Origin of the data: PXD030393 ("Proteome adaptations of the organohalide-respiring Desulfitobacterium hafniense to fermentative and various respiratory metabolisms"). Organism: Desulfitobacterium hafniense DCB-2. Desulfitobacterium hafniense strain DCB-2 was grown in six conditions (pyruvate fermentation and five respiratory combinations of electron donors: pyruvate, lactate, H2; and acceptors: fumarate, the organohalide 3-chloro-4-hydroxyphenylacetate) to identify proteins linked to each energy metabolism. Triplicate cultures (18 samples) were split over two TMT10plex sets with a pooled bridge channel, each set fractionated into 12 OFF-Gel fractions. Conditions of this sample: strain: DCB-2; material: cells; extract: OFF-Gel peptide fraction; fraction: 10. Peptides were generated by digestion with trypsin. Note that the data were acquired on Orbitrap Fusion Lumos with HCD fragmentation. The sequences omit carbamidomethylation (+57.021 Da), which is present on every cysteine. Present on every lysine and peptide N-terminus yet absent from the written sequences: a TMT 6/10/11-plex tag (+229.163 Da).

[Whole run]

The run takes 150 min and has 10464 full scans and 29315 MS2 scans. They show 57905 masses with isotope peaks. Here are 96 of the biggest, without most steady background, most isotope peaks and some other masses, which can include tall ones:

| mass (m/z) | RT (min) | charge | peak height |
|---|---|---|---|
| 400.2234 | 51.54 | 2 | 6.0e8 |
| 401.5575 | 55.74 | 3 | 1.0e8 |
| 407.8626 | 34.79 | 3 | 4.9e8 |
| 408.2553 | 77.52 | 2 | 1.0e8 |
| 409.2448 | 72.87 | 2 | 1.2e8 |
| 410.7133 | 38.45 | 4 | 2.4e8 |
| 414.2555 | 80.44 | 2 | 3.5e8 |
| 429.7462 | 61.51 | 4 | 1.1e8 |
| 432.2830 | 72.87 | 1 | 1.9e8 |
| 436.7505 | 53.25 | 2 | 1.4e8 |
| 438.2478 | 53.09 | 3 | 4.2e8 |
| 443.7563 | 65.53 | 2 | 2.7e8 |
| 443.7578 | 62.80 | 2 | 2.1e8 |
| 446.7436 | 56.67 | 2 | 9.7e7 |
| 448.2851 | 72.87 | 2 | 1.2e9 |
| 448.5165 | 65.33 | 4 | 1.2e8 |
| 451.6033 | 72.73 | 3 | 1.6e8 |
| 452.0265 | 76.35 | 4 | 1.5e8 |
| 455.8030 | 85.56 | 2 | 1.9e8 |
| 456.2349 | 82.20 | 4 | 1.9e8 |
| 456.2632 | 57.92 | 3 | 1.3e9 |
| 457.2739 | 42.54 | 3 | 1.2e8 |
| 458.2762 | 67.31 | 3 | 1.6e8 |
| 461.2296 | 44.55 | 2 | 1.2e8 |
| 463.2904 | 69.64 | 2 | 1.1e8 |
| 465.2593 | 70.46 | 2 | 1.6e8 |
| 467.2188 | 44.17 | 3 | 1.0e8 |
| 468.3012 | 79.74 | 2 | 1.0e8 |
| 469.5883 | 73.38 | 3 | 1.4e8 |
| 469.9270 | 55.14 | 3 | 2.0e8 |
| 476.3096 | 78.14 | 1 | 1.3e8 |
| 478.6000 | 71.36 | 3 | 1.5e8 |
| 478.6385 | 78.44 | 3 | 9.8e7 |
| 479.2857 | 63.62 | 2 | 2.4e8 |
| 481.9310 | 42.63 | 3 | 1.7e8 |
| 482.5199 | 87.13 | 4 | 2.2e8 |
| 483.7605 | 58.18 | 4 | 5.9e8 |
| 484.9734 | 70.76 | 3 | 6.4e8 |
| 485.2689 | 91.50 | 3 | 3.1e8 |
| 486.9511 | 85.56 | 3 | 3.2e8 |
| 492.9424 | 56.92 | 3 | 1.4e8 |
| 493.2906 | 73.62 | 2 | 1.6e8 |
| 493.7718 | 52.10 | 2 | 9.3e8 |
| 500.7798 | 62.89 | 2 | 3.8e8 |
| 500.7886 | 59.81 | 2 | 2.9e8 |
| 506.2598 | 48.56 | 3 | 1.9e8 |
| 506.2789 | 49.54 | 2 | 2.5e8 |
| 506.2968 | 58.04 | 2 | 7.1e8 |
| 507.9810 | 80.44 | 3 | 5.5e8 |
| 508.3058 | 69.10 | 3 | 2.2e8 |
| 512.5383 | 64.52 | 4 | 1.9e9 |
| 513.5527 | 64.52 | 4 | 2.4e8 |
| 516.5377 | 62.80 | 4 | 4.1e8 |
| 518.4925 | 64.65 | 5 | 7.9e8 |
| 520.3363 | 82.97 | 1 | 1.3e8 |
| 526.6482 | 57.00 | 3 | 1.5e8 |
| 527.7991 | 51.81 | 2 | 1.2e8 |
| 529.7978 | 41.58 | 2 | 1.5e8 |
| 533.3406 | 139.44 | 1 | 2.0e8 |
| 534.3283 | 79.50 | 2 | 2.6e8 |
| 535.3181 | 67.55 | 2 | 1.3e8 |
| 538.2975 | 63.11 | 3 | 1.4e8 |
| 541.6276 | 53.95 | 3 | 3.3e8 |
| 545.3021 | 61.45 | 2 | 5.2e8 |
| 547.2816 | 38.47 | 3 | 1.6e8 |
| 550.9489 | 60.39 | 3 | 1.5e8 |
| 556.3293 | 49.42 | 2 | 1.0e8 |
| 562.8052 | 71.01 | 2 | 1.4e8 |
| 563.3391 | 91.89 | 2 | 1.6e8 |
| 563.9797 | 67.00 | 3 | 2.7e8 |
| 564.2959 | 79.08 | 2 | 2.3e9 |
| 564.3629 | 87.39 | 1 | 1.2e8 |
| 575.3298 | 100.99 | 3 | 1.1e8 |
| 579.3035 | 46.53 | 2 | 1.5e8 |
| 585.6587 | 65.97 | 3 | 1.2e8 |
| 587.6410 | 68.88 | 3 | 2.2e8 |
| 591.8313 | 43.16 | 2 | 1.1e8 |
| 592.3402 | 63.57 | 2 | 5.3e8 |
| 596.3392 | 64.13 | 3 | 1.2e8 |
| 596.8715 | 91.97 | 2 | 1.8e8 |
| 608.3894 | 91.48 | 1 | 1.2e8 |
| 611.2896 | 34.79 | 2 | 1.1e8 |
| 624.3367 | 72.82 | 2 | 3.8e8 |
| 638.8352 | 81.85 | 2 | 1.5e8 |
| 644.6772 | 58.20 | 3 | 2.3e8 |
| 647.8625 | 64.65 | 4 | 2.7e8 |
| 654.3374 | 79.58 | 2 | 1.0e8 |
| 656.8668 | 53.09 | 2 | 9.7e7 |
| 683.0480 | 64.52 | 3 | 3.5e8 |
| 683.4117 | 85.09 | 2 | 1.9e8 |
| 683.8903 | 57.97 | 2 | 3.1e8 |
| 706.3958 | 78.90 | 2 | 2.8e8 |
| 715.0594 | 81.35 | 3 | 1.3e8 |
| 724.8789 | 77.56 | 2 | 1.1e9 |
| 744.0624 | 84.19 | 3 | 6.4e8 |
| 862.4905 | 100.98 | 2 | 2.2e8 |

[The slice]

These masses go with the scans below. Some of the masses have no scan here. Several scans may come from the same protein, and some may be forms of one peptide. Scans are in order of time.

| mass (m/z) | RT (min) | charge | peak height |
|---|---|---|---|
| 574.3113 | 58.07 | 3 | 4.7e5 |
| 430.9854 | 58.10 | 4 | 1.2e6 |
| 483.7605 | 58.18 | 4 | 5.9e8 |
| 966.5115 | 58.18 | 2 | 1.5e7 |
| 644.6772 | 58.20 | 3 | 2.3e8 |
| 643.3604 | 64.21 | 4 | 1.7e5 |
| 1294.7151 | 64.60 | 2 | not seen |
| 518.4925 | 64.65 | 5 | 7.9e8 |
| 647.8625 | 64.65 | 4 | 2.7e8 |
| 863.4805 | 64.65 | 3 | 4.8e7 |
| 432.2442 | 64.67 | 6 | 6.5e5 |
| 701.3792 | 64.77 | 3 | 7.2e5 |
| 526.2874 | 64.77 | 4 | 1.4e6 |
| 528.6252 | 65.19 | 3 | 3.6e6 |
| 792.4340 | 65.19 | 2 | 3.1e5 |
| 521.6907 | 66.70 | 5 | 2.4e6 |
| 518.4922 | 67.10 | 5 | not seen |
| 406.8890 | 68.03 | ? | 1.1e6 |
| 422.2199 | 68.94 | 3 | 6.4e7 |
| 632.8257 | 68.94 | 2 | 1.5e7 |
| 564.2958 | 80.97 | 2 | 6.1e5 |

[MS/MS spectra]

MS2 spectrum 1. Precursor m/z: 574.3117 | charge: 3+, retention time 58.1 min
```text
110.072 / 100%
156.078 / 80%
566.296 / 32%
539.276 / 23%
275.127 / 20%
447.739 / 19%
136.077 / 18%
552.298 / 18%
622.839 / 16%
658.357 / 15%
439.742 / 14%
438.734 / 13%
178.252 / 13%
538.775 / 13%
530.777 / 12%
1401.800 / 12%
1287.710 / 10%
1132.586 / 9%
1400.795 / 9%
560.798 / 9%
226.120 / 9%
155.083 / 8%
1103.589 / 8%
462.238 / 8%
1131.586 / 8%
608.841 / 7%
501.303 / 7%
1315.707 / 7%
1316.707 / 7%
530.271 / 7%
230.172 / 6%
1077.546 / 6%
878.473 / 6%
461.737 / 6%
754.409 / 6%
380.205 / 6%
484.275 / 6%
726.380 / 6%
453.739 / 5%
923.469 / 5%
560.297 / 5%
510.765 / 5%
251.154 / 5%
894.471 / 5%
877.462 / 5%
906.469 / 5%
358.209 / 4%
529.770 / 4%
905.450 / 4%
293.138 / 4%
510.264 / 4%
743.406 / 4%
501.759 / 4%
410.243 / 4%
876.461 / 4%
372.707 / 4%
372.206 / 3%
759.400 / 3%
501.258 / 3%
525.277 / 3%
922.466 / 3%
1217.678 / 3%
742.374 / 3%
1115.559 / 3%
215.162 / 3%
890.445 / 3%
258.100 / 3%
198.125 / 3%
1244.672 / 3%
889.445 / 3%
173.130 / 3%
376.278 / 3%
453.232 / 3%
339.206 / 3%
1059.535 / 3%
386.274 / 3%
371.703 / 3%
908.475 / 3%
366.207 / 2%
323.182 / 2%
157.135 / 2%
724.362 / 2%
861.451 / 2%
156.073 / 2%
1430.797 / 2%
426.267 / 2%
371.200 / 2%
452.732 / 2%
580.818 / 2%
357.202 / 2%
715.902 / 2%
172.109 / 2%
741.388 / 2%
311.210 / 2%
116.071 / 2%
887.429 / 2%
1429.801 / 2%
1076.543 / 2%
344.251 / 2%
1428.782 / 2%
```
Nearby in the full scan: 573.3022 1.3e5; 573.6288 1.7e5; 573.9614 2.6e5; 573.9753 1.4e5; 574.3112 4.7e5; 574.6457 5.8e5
What each peak is: 110.072 (immonium H); 136.077 (immonium Y); 155.083 (internal-PG); 156.078 (y1); 226.120 (internal-PGA); 230.172 (cleaved tag); 251.154 (b2^2); 275.127 (y2-H2O); 293.138 (y2); 339.206 (internal-PGAI); 372.206 (b4^2); 386.274 (b1); 410.243 (internal-PGAIA); 453.739 (b5^2); 484.275 (b2-NH3); 501.303 (b2); 530.777 (b7^2); 566.296 (b8^2); 622.839 (b9^2); 658.357 (b10^2); 726.380 (b4-NH3); 743.406 (b4); 878.473 (a5); 889.445 (b5-NH3); 890.445 (b5-NH3 13C); 906.469 (b5); 1103.589 (a8); 1131.586 (b8); 1132.586 (b8 13C); 1244.672 (b9); 1287.710 (a10); 1315.707 (b10); 1316.707 (b10 13C); 1400.795 (a11); 1401.800 (a11 13C); 1428.782 (b11)
Peptide call: RDQNYPGAIAIHH - very strong

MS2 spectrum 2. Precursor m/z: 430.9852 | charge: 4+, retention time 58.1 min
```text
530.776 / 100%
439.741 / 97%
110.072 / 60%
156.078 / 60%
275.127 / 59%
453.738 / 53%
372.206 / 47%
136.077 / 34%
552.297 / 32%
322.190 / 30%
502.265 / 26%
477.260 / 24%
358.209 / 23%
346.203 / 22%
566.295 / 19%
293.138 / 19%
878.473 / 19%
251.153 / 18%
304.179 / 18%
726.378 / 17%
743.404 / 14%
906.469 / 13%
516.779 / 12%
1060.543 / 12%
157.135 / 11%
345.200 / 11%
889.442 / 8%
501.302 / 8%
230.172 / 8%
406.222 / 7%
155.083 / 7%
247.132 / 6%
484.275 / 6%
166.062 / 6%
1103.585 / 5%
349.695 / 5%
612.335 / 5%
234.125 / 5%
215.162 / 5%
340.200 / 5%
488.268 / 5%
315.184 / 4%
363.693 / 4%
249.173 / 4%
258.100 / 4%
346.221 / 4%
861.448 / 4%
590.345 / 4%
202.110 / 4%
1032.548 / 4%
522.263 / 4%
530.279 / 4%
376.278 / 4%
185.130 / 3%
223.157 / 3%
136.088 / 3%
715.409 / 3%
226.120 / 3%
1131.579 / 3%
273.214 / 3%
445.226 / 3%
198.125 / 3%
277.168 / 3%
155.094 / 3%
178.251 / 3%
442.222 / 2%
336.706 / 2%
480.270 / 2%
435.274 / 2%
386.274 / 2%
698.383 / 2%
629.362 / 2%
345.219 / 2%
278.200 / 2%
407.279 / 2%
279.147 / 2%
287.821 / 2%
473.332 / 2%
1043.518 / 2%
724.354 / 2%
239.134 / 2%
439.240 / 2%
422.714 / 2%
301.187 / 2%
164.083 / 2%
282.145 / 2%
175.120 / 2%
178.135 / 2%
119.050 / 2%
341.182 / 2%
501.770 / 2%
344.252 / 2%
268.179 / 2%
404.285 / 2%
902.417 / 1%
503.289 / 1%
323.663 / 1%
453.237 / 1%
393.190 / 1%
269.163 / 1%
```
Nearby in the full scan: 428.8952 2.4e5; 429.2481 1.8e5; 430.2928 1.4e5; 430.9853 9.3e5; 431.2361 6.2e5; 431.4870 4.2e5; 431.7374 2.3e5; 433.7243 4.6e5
Same neutral mass as scan 1, in a different charge state and at about the same time. The peaks in common include that scan's b4^2, b5, b5^2, b7^2, b8, b8^2, y1 and y2.
What each peak is: 110.072 (immonium H); 136.077 (y3^3); 155.083 (internal-PG); 156.078 (y1); 157.135 (internal-AI-CO); 185.130 (internal-AI); 226.120 (internal-PGA); 230.172 (cleaved tag); 239.134 (y4^2); 251.153 (b2^2); 275.127 (y2-H2O); 293.138 (y2); 315.184 (b3^2); 322.190 (internal-AIH); 363.693 (b4-NH3^2); 372.206 (b4^2); 386.274 (b1); 406.222 (y3); 435.274 (internal-IAIH); 445.226 (b5-NH3^2); 453.738 (b5^2); 477.260 (y4); 484.275 (b2-NH3); 501.302 (b2); 502.265 (b6^2); 522.263 (b7-NH3^2); 530.776 (b7^2); 566.295 (b8^2); 590.345 (y5); 612.335 (b3-NH3); 629.362 (b3); 715.409 (a4); 726.378 (b4-NH3); 743.404 (b4); 878.473 (a5); 889.442 (b5-NH3); 906.469 (b5); 1032.548 (a7); 1043.518 (b7-NH3); 1060.543 (b7); 1103.585 (a8); 1131.579 (b8)
Peptide call: RDQNYPGAIAIHH - very strong

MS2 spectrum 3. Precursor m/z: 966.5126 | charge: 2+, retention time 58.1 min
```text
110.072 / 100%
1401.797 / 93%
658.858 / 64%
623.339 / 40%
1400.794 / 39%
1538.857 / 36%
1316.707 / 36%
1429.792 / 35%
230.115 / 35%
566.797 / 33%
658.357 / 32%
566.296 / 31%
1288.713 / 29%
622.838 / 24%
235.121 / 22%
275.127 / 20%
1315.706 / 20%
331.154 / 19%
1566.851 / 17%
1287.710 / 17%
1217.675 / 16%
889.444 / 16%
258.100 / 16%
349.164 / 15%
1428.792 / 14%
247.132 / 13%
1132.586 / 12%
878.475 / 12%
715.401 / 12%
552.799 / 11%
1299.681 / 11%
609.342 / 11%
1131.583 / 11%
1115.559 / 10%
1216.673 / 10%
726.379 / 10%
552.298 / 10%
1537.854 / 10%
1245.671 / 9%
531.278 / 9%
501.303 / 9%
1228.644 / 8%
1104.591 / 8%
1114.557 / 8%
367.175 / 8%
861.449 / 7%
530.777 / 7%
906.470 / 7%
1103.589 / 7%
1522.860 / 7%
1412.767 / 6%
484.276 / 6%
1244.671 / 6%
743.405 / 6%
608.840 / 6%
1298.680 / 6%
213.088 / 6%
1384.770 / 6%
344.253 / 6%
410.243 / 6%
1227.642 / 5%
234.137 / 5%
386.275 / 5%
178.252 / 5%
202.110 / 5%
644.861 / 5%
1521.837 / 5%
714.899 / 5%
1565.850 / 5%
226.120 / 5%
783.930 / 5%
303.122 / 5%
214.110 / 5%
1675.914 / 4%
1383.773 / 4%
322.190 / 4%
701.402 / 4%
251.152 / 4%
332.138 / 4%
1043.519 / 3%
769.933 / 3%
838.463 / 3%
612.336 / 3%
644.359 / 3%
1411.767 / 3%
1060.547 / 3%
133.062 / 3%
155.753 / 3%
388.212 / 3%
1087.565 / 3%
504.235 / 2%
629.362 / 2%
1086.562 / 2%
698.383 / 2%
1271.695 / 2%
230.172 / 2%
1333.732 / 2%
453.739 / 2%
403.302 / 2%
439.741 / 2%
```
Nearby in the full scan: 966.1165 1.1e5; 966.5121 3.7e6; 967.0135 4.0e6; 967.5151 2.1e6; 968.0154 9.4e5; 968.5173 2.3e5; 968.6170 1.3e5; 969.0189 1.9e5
Against scan 1, this peptide measures about 211.10 Da heavier. The peaks in common include scan 1's b7^2, b8, b8^2, b9, b9^2, b10, b10^2 and b11. Moved by the same mass: that scan's y1 to 367.175 (y3 here), y2 to 504.235 (y4 here).
What each peak is: 110.072 (immonium H); 133.062 (y1); 213.088 (y2-NH3); 226.120 (internal-PGA); 230.115 (y2); 230.172 (cleaved tag); 322.190 (internal-AIH); 349.164 (y3-H2O); 367.175 (y3); 386.275 (b1); 388.212 (internal-IHH); 410.243 (internal-PGAIA); 484.276 (b2-NH3); 501.303 (b2); 504.235 (y4); 530.777 (b7^2); 531.278 (b7^2 13C); 566.296 (b8^2); 566.797 (b8^2 13C); 612.336 (b3-NH3); 622.838 (b9^2); 629.362 (b3); 658.357 (b10^2); 714.899 (b11^2); 726.379 (b4-NH3); 743.405 (b4); 878.475 (a5); 889.444 (b5-NH3); 906.470 (b5); 1043.519 (b7-NH3); 1060.547 (b7); 1103.589 (a8); 1104.591 (a8 13C); 1114.557 (b8-NH3); 1115.559 (b8-NH3 13C); 1131.583 (b8); 1132.586 (b8 13C); 1216.673 (a9); 1227.642 (b9-NH3); 1244.671 (b9); 1245.671 (b9 13C); 1287.710 (a10); 1298.680 (b10-NH3); 1315.706 (b10); 1400.794 (a11); 1411.767 (b11-NH3); 1428.792 (b11); 1537.854 (a12); 1565.850 (b12)
Peptide call: RDQNYPGAIAIHHPN - very strong

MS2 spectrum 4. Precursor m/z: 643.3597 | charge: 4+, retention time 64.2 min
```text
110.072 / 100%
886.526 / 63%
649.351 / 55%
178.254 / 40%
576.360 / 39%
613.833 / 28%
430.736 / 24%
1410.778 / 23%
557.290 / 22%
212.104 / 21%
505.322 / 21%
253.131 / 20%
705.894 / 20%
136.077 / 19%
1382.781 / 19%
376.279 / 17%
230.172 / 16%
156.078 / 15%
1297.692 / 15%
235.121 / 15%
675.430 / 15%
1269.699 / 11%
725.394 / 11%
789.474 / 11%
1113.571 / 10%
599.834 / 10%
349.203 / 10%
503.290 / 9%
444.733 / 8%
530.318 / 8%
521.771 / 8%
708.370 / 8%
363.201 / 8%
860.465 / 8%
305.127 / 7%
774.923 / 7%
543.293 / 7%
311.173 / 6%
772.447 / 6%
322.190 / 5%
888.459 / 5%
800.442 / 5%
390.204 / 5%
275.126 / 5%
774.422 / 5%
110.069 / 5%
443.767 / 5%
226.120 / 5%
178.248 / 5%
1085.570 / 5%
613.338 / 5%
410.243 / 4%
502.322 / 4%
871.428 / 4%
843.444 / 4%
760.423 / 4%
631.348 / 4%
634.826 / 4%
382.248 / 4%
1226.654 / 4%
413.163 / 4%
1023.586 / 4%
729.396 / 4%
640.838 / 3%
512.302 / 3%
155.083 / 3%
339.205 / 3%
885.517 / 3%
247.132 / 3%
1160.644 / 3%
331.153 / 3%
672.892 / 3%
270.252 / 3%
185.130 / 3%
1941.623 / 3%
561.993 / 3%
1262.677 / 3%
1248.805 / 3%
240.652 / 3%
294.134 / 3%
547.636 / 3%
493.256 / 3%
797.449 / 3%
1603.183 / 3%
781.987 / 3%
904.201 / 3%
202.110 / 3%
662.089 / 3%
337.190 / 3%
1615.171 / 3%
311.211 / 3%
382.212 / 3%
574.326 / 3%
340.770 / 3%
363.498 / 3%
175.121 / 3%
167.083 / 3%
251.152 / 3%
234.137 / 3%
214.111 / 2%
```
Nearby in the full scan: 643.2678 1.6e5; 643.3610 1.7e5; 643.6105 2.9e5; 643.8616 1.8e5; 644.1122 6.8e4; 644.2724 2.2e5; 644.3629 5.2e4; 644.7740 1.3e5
What each peak is: 110.072 (immonium H); 136.077 (immonium Y); 155.083 (internal-PG); 185.130 (internal-AI); 212.104 (internal-PN); 226.120 (internal-PGA); 230.172 (cleaved tag); 235.121 (internal-HP); 247.132 (internal-HH-CO); 251.152 (internal-IH); 275.126 (internal-HH); 311.173 (internal-PNV); 322.190 (internal-AIH); 339.205 (internal-PGAI); 363.201 (b4^2); 376.279 (y1); 382.212 (internal-PNVA); 410.243 (internal-PGAIA); 443.767 (y6^2); 444.733 (b5^2); 493.256 (b6^2); 503.290 (y7-H2O^2); 505.322 (y2); 512.302 (y7^2); 521.771 (b7^2); 557.290 (b8^2); 576.360 (y3); 613.833 (b9^2); 640.838 (b10-NH3^2); 649.351 (b10^2); 672.892 (y10^2); 675.430 (y4); 705.894 (b11^2); 708.370 (b4-NH3); 725.394 (b4); 772.447 (y5-NH3); 774.422 (b12^2); 774.923 (b12^2 13C); 789.474 (y5); 860.465 (a5); 871.428 (b5-NH3); 886.526 (y6); 888.459 (b5); 1023.586 (y7); 1085.570 (a8); 1113.571 (b8); 1160.644 (y8); 1226.654 (b9); 1269.699 (a10); 1297.692 (b10); 1382.781 (a11); 1410.778 (b11)
Peptide call: RD[Dehydrated]QNYPGAIAIHHPNVAEK - moderate

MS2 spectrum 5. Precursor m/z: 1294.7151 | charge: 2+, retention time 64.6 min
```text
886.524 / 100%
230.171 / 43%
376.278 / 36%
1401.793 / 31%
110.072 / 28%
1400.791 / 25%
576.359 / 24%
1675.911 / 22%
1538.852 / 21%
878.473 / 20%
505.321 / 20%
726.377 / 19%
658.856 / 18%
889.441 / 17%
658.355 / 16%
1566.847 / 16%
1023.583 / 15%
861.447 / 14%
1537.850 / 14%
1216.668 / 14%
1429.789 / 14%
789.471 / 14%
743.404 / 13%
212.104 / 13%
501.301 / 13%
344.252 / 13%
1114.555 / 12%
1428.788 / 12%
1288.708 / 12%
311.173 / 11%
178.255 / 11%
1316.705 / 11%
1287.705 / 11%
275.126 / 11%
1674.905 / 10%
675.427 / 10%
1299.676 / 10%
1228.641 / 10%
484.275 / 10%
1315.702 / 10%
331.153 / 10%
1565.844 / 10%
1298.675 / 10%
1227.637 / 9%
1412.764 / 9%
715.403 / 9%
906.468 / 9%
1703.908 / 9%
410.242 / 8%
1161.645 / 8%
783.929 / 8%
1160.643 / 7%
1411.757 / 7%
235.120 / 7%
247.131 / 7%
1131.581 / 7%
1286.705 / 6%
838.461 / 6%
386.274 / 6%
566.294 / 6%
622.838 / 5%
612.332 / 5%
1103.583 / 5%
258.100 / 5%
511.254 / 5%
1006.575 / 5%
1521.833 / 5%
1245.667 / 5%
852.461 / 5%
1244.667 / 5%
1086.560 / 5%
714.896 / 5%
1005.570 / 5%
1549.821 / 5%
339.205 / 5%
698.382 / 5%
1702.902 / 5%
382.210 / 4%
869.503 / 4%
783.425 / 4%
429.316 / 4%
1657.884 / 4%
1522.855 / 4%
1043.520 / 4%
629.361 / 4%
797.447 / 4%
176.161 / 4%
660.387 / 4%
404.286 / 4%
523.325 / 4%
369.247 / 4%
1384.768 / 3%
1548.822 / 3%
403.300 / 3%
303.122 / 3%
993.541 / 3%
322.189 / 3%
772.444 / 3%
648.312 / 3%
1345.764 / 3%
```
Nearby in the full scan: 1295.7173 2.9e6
Relative to scan 3, the neutral mass is about 656.40 Da heavier. Shared peaks include scan 3's b8, b9, b9^2, b10, b10^2, b11, b11^2 and b12. Shifted by that mass: that scan's y1 to 789.471 (y5 here), y2 to 886.524 (y6 here), y3 to 1023.583 (y7 here), y4 to 1160.643 (y8 here).
What each peak is: 110.072 (immonium H); 212.104 (internal-PN); 230.171 (cleaved tag); 235.120 (internal-HP); 247.131 (internal-HH-CO); 275.126 (internal-HH); 311.173 (internal-PNV); 322.189 (internal-AIH); 339.205 (internal-PGAI); 376.278 (y1); 382.210 (internal-PNVA); 386.274 (b1); 410.242 (internal-PGAIA); 484.275 (b2-NH3); 501.301 (b2); 505.321 (y2); 511.254 (internal-PNVAE); 523.325 (internal-PGAIAI); 576.359 (y3); 612.332 (b3-NH3); 622.838 (b9^2); 629.361 (b3); 658.355 (b10^2); 658.856 (b10^2 13C); 675.427 (y4); 714.896 (b11^2); 726.377 (b4-NH3); 743.404 (b4); 772.444 (y5-NH3); 783.425 (b12^2); 783.929 (b12^2 13C); 789.471 (y5); 869.503 (y6-NH3); 878.473 (a5); 886.524 (y6); 889.441 (b5-NH3); 906.468 (b5); 1005.570 (y7-H2O); 1006.575 (y7-H2O 13C); 1023.583 (y7); 1043.520 (b7-NH3); 1103.583 (a8); 1114.555 (b8-NH3); 1131.581 (b8); 1160.643 (y8); 1161.645 (y8 13C); 1216.668 (a9); 1227.637 (b9-NH3); 1228.641 (b9-NH3 13C); 1244.667 (b9); 1245.667 (b9 13C); 1287.705 (a10); 1288.708 (a10 13C); 1298.675 (b10-NH3); 1299.676 (b10-NH3 13C); 1315.702 (b10); 1316.705 (b10 13C); 1400.791 (a11); 1401.793 (a11 13C); 1411.757 (b11-NH3); 1412.764 (b11-NH3 13C); 1428.788 (b11); 1429.789 (b11 13C); 1537.850 (a12); 1538.852 (a12 13C); 1548.822 (b12-NH3); 1549.821 (b12-NH3 13C); 1565.844 (b12); 1566.847 (b12 13C); 1674.905 (a13); 1702.902 (b13); 1703.908 (b13 13C)
Peptide call: RDQNYPGAIAIHHPNVAEK - very strong

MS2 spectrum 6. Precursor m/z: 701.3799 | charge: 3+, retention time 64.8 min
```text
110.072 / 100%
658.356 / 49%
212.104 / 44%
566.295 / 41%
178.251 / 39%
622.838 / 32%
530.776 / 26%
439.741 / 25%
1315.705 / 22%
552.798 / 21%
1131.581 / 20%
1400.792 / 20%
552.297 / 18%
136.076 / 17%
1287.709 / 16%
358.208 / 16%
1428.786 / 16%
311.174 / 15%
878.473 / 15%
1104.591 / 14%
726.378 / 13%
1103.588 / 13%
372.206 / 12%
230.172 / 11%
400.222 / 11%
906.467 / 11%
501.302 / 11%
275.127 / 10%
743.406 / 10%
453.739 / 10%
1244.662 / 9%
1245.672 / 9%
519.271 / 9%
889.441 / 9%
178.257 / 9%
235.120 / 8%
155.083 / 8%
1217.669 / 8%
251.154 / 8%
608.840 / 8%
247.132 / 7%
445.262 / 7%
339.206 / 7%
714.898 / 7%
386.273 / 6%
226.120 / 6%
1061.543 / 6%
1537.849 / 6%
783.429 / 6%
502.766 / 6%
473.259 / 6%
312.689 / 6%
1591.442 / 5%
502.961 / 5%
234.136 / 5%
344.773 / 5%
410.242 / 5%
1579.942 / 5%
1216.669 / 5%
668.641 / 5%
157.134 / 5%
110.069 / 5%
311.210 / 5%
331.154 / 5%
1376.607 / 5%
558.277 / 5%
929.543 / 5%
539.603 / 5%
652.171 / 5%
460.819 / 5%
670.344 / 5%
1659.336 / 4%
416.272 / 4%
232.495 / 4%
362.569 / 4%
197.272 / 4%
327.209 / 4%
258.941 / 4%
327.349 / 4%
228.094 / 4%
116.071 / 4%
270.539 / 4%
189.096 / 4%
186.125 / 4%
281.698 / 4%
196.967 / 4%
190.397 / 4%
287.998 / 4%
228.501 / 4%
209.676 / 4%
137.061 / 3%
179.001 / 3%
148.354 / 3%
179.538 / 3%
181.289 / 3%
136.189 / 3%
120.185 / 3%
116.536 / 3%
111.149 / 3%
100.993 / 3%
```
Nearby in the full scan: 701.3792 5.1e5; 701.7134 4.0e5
Compared with scan 3, this peptide measures about 170.11 Da heavier. Recurring here: scan 3's b8, b8^2, b9, b9^2, b10, b10^2, b11 and b11^2. Moved by the same mass: that scan's y2 to 400.222 (y4 here).
What each peak is: 110.072 (immonium H); 136.076 (immonium Y); 155.083 (internal-PG); 212.104 (internal-PN); 226.120 (internal-PGA); 230.172 (cleaved tag); 235.120 (internal-HP); 247.132 (internal-HH-CO); 251.154 (b2^2); 275.127 (internal-HH); 311.174 (internal-PNV); 339.206 (internal-PGAI); 372.206 (b4^2); 386.273 (b1); 400.222 (y4); 410.242 (internal-PGAIA); 453.739 (b5^2); 501.302 (b2); 530.776 (b7^2); 566.295 (b8^2); 622.838 (b9^2); 658.356 (b10^2); 714.898 (b11^2); 726.378 (b4-NH3); 743.406 (b4); 783.429 (b12^2); 878.473 (a5); 889.441 (b5-NH3); 906.467 (b5); 1103.588 (a8); 1104.591 (a8 13C); 1131.581 (b8); 1216.669 (a9); 1217.669 (a9 13C); 1244.662 (b9); 1245.672 (b9 13C); 1287.709 (a10); 1315.705 (b10); 1400.792 (a11); 1428.786 (b11)
Peptide call: RDQNYPGAIAIHHPNVA - very strong

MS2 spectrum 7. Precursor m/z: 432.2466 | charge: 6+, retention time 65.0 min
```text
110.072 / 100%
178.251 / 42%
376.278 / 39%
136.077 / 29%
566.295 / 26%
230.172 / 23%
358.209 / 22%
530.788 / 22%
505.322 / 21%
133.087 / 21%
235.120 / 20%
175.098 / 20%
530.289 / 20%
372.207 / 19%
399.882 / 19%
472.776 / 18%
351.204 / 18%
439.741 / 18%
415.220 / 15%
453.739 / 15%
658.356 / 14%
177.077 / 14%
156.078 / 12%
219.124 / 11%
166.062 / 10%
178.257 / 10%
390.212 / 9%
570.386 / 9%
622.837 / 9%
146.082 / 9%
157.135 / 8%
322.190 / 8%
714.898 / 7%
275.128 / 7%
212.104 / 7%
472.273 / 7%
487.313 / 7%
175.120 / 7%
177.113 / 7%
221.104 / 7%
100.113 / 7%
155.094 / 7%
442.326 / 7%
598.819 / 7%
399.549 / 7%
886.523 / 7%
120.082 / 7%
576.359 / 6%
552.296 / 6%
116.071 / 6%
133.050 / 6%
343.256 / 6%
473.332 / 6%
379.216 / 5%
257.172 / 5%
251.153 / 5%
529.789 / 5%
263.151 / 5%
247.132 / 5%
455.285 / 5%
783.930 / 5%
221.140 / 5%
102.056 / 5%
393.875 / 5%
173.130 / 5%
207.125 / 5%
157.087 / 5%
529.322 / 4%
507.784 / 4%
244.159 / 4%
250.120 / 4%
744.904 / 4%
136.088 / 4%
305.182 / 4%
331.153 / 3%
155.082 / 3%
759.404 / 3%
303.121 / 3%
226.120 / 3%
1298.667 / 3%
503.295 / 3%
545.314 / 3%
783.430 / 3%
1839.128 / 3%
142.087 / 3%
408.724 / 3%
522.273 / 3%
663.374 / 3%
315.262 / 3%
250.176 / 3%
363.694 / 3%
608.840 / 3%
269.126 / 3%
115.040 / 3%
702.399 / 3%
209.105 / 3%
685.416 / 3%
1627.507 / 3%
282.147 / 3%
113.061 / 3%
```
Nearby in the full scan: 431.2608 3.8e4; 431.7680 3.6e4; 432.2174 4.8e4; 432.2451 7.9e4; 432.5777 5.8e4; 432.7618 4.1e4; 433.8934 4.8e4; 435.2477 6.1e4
Same neutral mass as scan 5, in a different charge state and at about the same time. The peaks in common include that scan's b9^2, b10^2, b11^2, b12^2, y1, y2, y3 and y6.
What each peak is: 102.056 (immonium E); 110.072 (immonium H); 136.077 (immonium Y); 226.120 (internal-PGA); 230.172 (cleaved tag); 244.159 (y2-H2O^2); 251.153 (b2^2); 322.190 (internal-AIH); 363.694 (b4-NH3^2); 372.207 (b4^2); 376.278 (y1); 453.739 (b5^2); 487.313 (y2-H2O); 503.295 (y7-H2O^2); 505.322 (y2); 566.295 (b8^2); 576.359 (y3); 622.837 (b9^2); 658.356 (b10^2); 714.898 (b11^2); 783.430 (b12^2); 783.930 (b12^2 13C); 886.523 (y6); 1298.667 (b10-NH3)
Peptide call: RDQNYPGAIAIHHPNVAEK - strong

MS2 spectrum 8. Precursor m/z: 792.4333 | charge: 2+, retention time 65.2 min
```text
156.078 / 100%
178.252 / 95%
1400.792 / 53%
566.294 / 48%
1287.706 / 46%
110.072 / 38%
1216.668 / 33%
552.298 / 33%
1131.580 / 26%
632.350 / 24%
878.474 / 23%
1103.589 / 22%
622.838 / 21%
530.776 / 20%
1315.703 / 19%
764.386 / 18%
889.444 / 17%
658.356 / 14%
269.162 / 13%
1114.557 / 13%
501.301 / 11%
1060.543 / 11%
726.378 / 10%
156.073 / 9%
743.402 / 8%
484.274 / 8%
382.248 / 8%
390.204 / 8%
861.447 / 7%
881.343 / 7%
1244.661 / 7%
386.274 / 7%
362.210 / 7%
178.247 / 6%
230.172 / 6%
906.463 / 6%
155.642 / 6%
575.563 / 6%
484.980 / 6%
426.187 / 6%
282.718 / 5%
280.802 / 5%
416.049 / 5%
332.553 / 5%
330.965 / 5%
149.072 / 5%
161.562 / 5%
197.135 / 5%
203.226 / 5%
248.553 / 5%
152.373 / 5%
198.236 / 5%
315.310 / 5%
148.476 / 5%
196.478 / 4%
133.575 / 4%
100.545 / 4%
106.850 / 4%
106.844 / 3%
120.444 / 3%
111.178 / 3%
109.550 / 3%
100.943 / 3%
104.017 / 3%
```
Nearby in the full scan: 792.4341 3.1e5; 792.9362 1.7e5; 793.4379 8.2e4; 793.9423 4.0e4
Relative to scan 2, this peptide measures about 137.06 Da lighter. Recurring here: that scan's b2, b4, b5, b7, b7^2, b8, b8^2 and y1. Moved by the same mass: that scan's y3 to 269.162 (y2 here).
What each peak is: 110.072 (immonium H); 156.078 (y1); 230.172 (cleaved tag); 269.162 (y2); 386.274 (b1); 484.274 (b2-NH3); 501.301 (b2); 530.776 (b7^2); 566.294 (b8^2); 622.838 (b9^2); 658.356 (b10^2); 726.378 (b4-NH3); 743.402 (b4); 878.474 (a5); 889.444 (b5-NH3); 906.463 (b5); 1060.543 (b7); 1103.589 (a8); 1114.557 (b8-NH3); 1131.580 (b8); 1216.668 (a9); 1244.661 (b9); 1287.706 (a10); 1315.703 (b10)
Peptide call: RDQNYPGAIAIH - very strong

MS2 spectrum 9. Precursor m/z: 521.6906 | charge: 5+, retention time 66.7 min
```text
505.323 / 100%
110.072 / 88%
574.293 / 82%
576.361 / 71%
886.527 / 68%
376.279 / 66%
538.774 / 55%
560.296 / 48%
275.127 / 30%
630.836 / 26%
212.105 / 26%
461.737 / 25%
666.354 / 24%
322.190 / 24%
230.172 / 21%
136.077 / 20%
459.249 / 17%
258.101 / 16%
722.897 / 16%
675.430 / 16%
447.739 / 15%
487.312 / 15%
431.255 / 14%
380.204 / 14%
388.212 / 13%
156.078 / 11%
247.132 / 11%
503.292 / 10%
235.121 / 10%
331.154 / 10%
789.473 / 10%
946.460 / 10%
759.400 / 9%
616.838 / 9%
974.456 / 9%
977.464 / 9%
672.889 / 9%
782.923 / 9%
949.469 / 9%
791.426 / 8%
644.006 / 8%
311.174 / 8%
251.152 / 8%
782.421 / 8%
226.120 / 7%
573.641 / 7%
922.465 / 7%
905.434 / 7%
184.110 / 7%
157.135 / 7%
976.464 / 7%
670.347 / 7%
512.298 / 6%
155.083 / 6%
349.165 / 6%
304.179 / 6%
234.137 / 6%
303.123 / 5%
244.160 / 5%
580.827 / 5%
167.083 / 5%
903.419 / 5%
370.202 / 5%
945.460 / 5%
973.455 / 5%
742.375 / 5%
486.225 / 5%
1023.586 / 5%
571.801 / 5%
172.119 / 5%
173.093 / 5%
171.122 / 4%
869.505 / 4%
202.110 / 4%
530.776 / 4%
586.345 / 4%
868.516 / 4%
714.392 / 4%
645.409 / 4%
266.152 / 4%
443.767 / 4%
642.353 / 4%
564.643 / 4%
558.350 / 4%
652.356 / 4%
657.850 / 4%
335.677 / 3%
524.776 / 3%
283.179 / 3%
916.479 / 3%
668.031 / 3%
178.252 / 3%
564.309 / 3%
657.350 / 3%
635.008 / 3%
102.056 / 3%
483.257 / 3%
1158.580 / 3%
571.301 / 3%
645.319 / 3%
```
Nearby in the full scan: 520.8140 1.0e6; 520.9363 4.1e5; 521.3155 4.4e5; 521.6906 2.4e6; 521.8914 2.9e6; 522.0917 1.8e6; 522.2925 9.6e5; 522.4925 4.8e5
What each peak is: none
Peptide call: unassigned

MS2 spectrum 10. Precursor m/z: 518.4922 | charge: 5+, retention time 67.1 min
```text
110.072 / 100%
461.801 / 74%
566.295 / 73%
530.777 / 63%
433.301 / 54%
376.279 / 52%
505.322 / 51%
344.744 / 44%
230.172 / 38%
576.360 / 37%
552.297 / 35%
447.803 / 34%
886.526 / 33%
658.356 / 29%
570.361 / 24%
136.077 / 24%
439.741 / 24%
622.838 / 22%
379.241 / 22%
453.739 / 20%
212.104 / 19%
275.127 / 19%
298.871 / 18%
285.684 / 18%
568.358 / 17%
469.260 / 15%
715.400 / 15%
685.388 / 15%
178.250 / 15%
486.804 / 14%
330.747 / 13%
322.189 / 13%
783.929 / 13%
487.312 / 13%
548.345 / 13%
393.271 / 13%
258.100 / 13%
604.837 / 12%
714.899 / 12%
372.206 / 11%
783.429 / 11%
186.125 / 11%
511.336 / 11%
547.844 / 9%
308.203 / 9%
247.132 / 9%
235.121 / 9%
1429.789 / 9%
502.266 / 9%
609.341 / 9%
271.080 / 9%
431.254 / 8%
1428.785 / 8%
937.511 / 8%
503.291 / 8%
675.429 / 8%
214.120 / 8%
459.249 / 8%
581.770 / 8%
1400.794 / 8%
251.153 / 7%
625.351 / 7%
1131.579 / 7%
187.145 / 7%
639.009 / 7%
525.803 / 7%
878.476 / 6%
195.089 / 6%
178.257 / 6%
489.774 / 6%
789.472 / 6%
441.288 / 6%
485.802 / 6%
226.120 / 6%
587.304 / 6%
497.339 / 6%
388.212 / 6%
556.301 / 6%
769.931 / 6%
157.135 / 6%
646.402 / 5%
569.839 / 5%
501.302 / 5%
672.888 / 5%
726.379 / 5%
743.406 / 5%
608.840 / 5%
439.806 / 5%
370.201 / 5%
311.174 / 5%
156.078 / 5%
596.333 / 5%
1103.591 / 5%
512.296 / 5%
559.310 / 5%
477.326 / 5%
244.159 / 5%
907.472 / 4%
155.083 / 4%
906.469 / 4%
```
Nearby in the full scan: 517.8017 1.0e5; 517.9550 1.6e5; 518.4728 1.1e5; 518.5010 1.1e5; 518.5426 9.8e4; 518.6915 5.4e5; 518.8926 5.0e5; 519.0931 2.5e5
Same neutral mass as scan 5, at another charge, but 2 min later. Shared peaks include scan 5's b11^2, b12^2, y1, y2, y3, y4, y5 and y6.
What each peak is: 110.072 (immonium H); 136.077 (immonium Y); 155.083 (internal-PG); 186.125 (internal-NV-CO); 212.104 (internal-PN); 214.120 (internal-NV); 226.120 (internal-PGA); 230.172 (cleaved tag); 235.121 (internal-HP); 244.159 (y2-H2O^2); 247.132 (internal-HH-CO); 251.153 (b2^2); 275.127 (internal-HH); 311.174 (internal-PNV); 322.189 (internal-AIH); 372.206 (b4^2); 376.279 (y1); 388.212 (internal-IHH); 453.739 (b5^2); 459.249 (internal-AIHH); 487.312 (y2-H2O); 501.302 (b2); 502.266 (b6^2); 503.291 (y7-H2O^2); 505.322 (y2); 512.296 (y7^2); 530.777 (b7^2); 566.295 (b8^2); 576.360 (y3); 622.838 (b9^2); 658.356 (b10^2); 672.888 (y10^2); 675.429 (y4); 714.899 (b11^2); 715.400 (b11^2 13C); 726.379 (b4-NH3); 743.406 (b4); 783.429 (b12^2); 783.929 (b12^2 13C); 789.472 (y5); 878.476 (a5); 886.526 (y6); 906.469 (b5); 907.472 (b5 13C); 1103.591 (a8); 1131.579 (b8); 1400.794 (a11); 1428.785 (b11); 1429.789 (b11 13C)
Peptide call: RDQNYPGAIAIHHPNVAEK - very strong

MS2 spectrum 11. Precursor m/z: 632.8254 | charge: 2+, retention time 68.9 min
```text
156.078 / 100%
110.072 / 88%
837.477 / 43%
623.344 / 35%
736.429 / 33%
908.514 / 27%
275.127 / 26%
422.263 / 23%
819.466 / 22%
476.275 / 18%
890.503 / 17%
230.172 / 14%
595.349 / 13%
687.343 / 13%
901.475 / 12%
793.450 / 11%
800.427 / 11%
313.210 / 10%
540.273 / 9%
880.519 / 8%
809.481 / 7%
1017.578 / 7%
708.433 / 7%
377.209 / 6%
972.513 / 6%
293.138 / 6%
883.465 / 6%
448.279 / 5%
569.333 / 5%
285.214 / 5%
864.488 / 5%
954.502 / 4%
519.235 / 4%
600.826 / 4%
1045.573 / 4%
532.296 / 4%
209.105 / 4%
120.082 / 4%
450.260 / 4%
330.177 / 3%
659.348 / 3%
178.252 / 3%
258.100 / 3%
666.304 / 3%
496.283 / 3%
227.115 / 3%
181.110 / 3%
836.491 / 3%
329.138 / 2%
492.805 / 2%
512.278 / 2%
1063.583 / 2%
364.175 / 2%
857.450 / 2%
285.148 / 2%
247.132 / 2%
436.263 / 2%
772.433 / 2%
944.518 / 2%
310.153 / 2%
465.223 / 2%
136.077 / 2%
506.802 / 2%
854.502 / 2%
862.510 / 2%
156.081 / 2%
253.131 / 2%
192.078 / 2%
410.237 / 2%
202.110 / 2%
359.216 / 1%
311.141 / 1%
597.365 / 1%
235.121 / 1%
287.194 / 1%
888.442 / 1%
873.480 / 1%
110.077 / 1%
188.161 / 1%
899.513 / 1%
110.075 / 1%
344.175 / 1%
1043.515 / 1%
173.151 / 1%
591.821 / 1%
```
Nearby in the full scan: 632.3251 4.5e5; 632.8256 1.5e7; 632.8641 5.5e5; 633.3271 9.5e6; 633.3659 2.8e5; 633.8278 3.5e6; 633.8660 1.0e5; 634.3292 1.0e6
What each peak is: 110.072 (immonium H); 120.082 (immonium F); 136.077 (immonium Y); 156.078 (y1); 230.172 (cleaved tag); 275.127 (y2-H2O); 293.138 (y2); 310.153 (internal-TAH); 364.175 (y3); 377.209 (b1); 465.223 (y4); 476.275 (b2-CH4SO); 512.278 (a2); 540.273 (b2); 600.826 (precursor-CH4SO^2); 623.344 (b3-CH4SO); 659.348 (a3); 687.343 (b3); 736.429 (b4-CH4SO); 772.433 (a4); 800.427 (b4); 837.477 (b5-CH4SO); 873.480 (a5); 883.465 (b5-H2O); 888.442 (y7); 901.475 (b5); 908.514 (b6-CH4SO); 944.518 (a6); 954.502 (b6-H2O); 972.513 (b6); 1045.573 (b7-CH4SO)
Peptide call: M[Oxidation]YFLTAHH - very strong

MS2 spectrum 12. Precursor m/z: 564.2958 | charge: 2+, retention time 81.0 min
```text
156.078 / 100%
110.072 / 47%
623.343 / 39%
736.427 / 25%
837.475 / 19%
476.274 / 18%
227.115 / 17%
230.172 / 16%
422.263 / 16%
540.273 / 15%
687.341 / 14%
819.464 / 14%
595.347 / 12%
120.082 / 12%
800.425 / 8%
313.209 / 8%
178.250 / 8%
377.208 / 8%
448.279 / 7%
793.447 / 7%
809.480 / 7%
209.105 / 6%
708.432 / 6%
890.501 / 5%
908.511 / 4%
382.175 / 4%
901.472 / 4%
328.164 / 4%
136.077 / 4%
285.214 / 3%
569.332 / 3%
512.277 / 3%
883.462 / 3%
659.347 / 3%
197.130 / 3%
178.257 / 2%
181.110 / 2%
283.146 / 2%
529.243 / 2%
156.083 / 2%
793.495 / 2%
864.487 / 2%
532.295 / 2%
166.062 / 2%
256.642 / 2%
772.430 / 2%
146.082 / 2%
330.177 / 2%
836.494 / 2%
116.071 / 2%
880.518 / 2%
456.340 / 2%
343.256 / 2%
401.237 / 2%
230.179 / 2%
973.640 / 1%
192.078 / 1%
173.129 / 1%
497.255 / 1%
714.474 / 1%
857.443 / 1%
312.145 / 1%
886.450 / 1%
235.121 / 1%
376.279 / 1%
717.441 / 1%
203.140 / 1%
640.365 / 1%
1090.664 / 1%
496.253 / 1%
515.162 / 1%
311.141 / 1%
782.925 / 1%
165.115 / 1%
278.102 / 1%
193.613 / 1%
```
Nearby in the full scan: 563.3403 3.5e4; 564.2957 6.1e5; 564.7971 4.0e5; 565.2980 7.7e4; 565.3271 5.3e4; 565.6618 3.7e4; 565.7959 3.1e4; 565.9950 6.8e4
Compared with scan 11, the neutral mass is about 137.06 Da lighter. Recurring here: that scan's b1, b2, b3, b4, b5 and y1. Moved by the same mass: scan 11's y3 to 227.115 (y2 here), y4 to 328.164 (y3 here).
What each peak is: 110.072 (immonium H); 120.082 (immonium F); 136.077 (immonium Y); 156.078 (y1); 209.105 (y2-H2O); 227.115 (y2); 230.172 (cleaved tag); 283.146 (internal-YF-CO); 311.141 (internal-YF); 328.164 (y3); 377.208 (b1); 476.274 (b2-CH4SO); 512.277 (a2); 532.295 (precursor-CH4SO^2); 540.273 (b2); 623.343 (b3-CH4SO); 659.347 (a3); 687.341 (b3); 736.427 (b4-CH4SO); 772.430 (a4); 800.425 (b4); 837.475 (b5-CH4SO); 883.462 (b5-H2O); 901.472 (b5); 908.511 (b6-CH4SO)
Peptide call: M[Oxidation]YFLTAH - very strong

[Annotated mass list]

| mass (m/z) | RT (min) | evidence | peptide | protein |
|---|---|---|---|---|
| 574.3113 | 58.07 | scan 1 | RDQNYPGAIAIHH | Protease 1 (P15636) of Achromobacter lyticus, a contaminant |
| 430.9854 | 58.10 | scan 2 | RDQNYPGAIAIHH | Protease 1 (P15636) of Achromobacter lyticus, a contaminant |
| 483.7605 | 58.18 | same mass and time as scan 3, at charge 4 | RDQNYPGAIAIHHPN | Protease 1 (P15636) of Achromobacter lyticus, a contaminant |
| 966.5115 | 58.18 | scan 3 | RDQNYPGAIAIHHPN | Protease 1 (P15636) of Achromobacter lyticus, a contaminant |
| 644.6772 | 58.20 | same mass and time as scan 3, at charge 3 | RDQNYPGAIAIHHPN | Protease 1 (P15636) of Achromobacter lyticus, a contaminant |
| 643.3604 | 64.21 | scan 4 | RD[Dehydrated]QNYPGAIAIHHPNVAEK (uncertain) | Protease 1 (P15636) of Achromobacter lyticus, a contaminant, if the peptide is right |
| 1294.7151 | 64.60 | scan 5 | RDQNYPGAIAIHHPNVAEK | Protease 1 (P15636) of Achromobacter lyticus, a contaminant |
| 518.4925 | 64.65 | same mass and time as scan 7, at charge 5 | RDQNYPGAIAIHHPNVAEK | Protease 1 (P15636) of Achromobacter lyticus, a contaminant |
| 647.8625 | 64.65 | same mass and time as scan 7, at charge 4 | RDQNYPGAIAIHHPNVAEK | Protease 1 (P15636) of Achromobacter lyticus, a contaminant |
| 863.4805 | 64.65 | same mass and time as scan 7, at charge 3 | RDQNYPGAIAIHHPNVAEK | Protease 1 (P15636) of Achromobacter lyticus, a contaminant |
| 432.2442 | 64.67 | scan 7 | RDQNYPGAIAIHHPNVAEK | Protease 1 (P15636) of Achromobacter lyticus, a contaminant |
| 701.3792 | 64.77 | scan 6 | RDQNYPGAIAIHHPNVA | Protease 1 (P15636) of Achromobacter lyticus, a contaminant |
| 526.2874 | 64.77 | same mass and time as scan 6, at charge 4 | RDQNYPGAIAIHHPNVA | Protease 1 (P15636) of Achromobacter lyticus, a contaminant |
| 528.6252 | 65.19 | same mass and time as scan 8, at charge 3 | RDQNYPGAIAIH | Protease 1 (P15636) of Achromobacter lyticus, a contaminant |
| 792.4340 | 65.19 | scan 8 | RDQNYPGAIAIH | Protease 1 (P15636) of Achromobacter lyticus, a contaminant |
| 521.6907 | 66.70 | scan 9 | not assigned | - |
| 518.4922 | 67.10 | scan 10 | RDQNYPGAIAIHHPNVAEK | Protease 1 (P15636) of Achromobacter lyticus, a contaminant |
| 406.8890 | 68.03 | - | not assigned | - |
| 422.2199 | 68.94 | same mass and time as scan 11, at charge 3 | M[Oxidation]YFLTAHH | Protease 1 (P15636) of Achromobacter lyticus, a contaminant |
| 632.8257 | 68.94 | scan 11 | M[Oxidation]YFLTAHH | Protease 1 (P15636) of Achromobacter lyticus, a contaminant |
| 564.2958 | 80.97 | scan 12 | M[Oxidation]YFLTAH | Protease 1 (P15636) of Achromobacter lyticus, a contaminant |

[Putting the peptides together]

- Scans 1, 2, 3, 5, 6, 7, 8, 10, 11 and 12: 7 peptides of Protease 1 (P15636, Achromobacter lyticus), a common contaminant. These scans cover residues 255-262 and 342-360 of its 653 residues. Scan 4 may belong here too.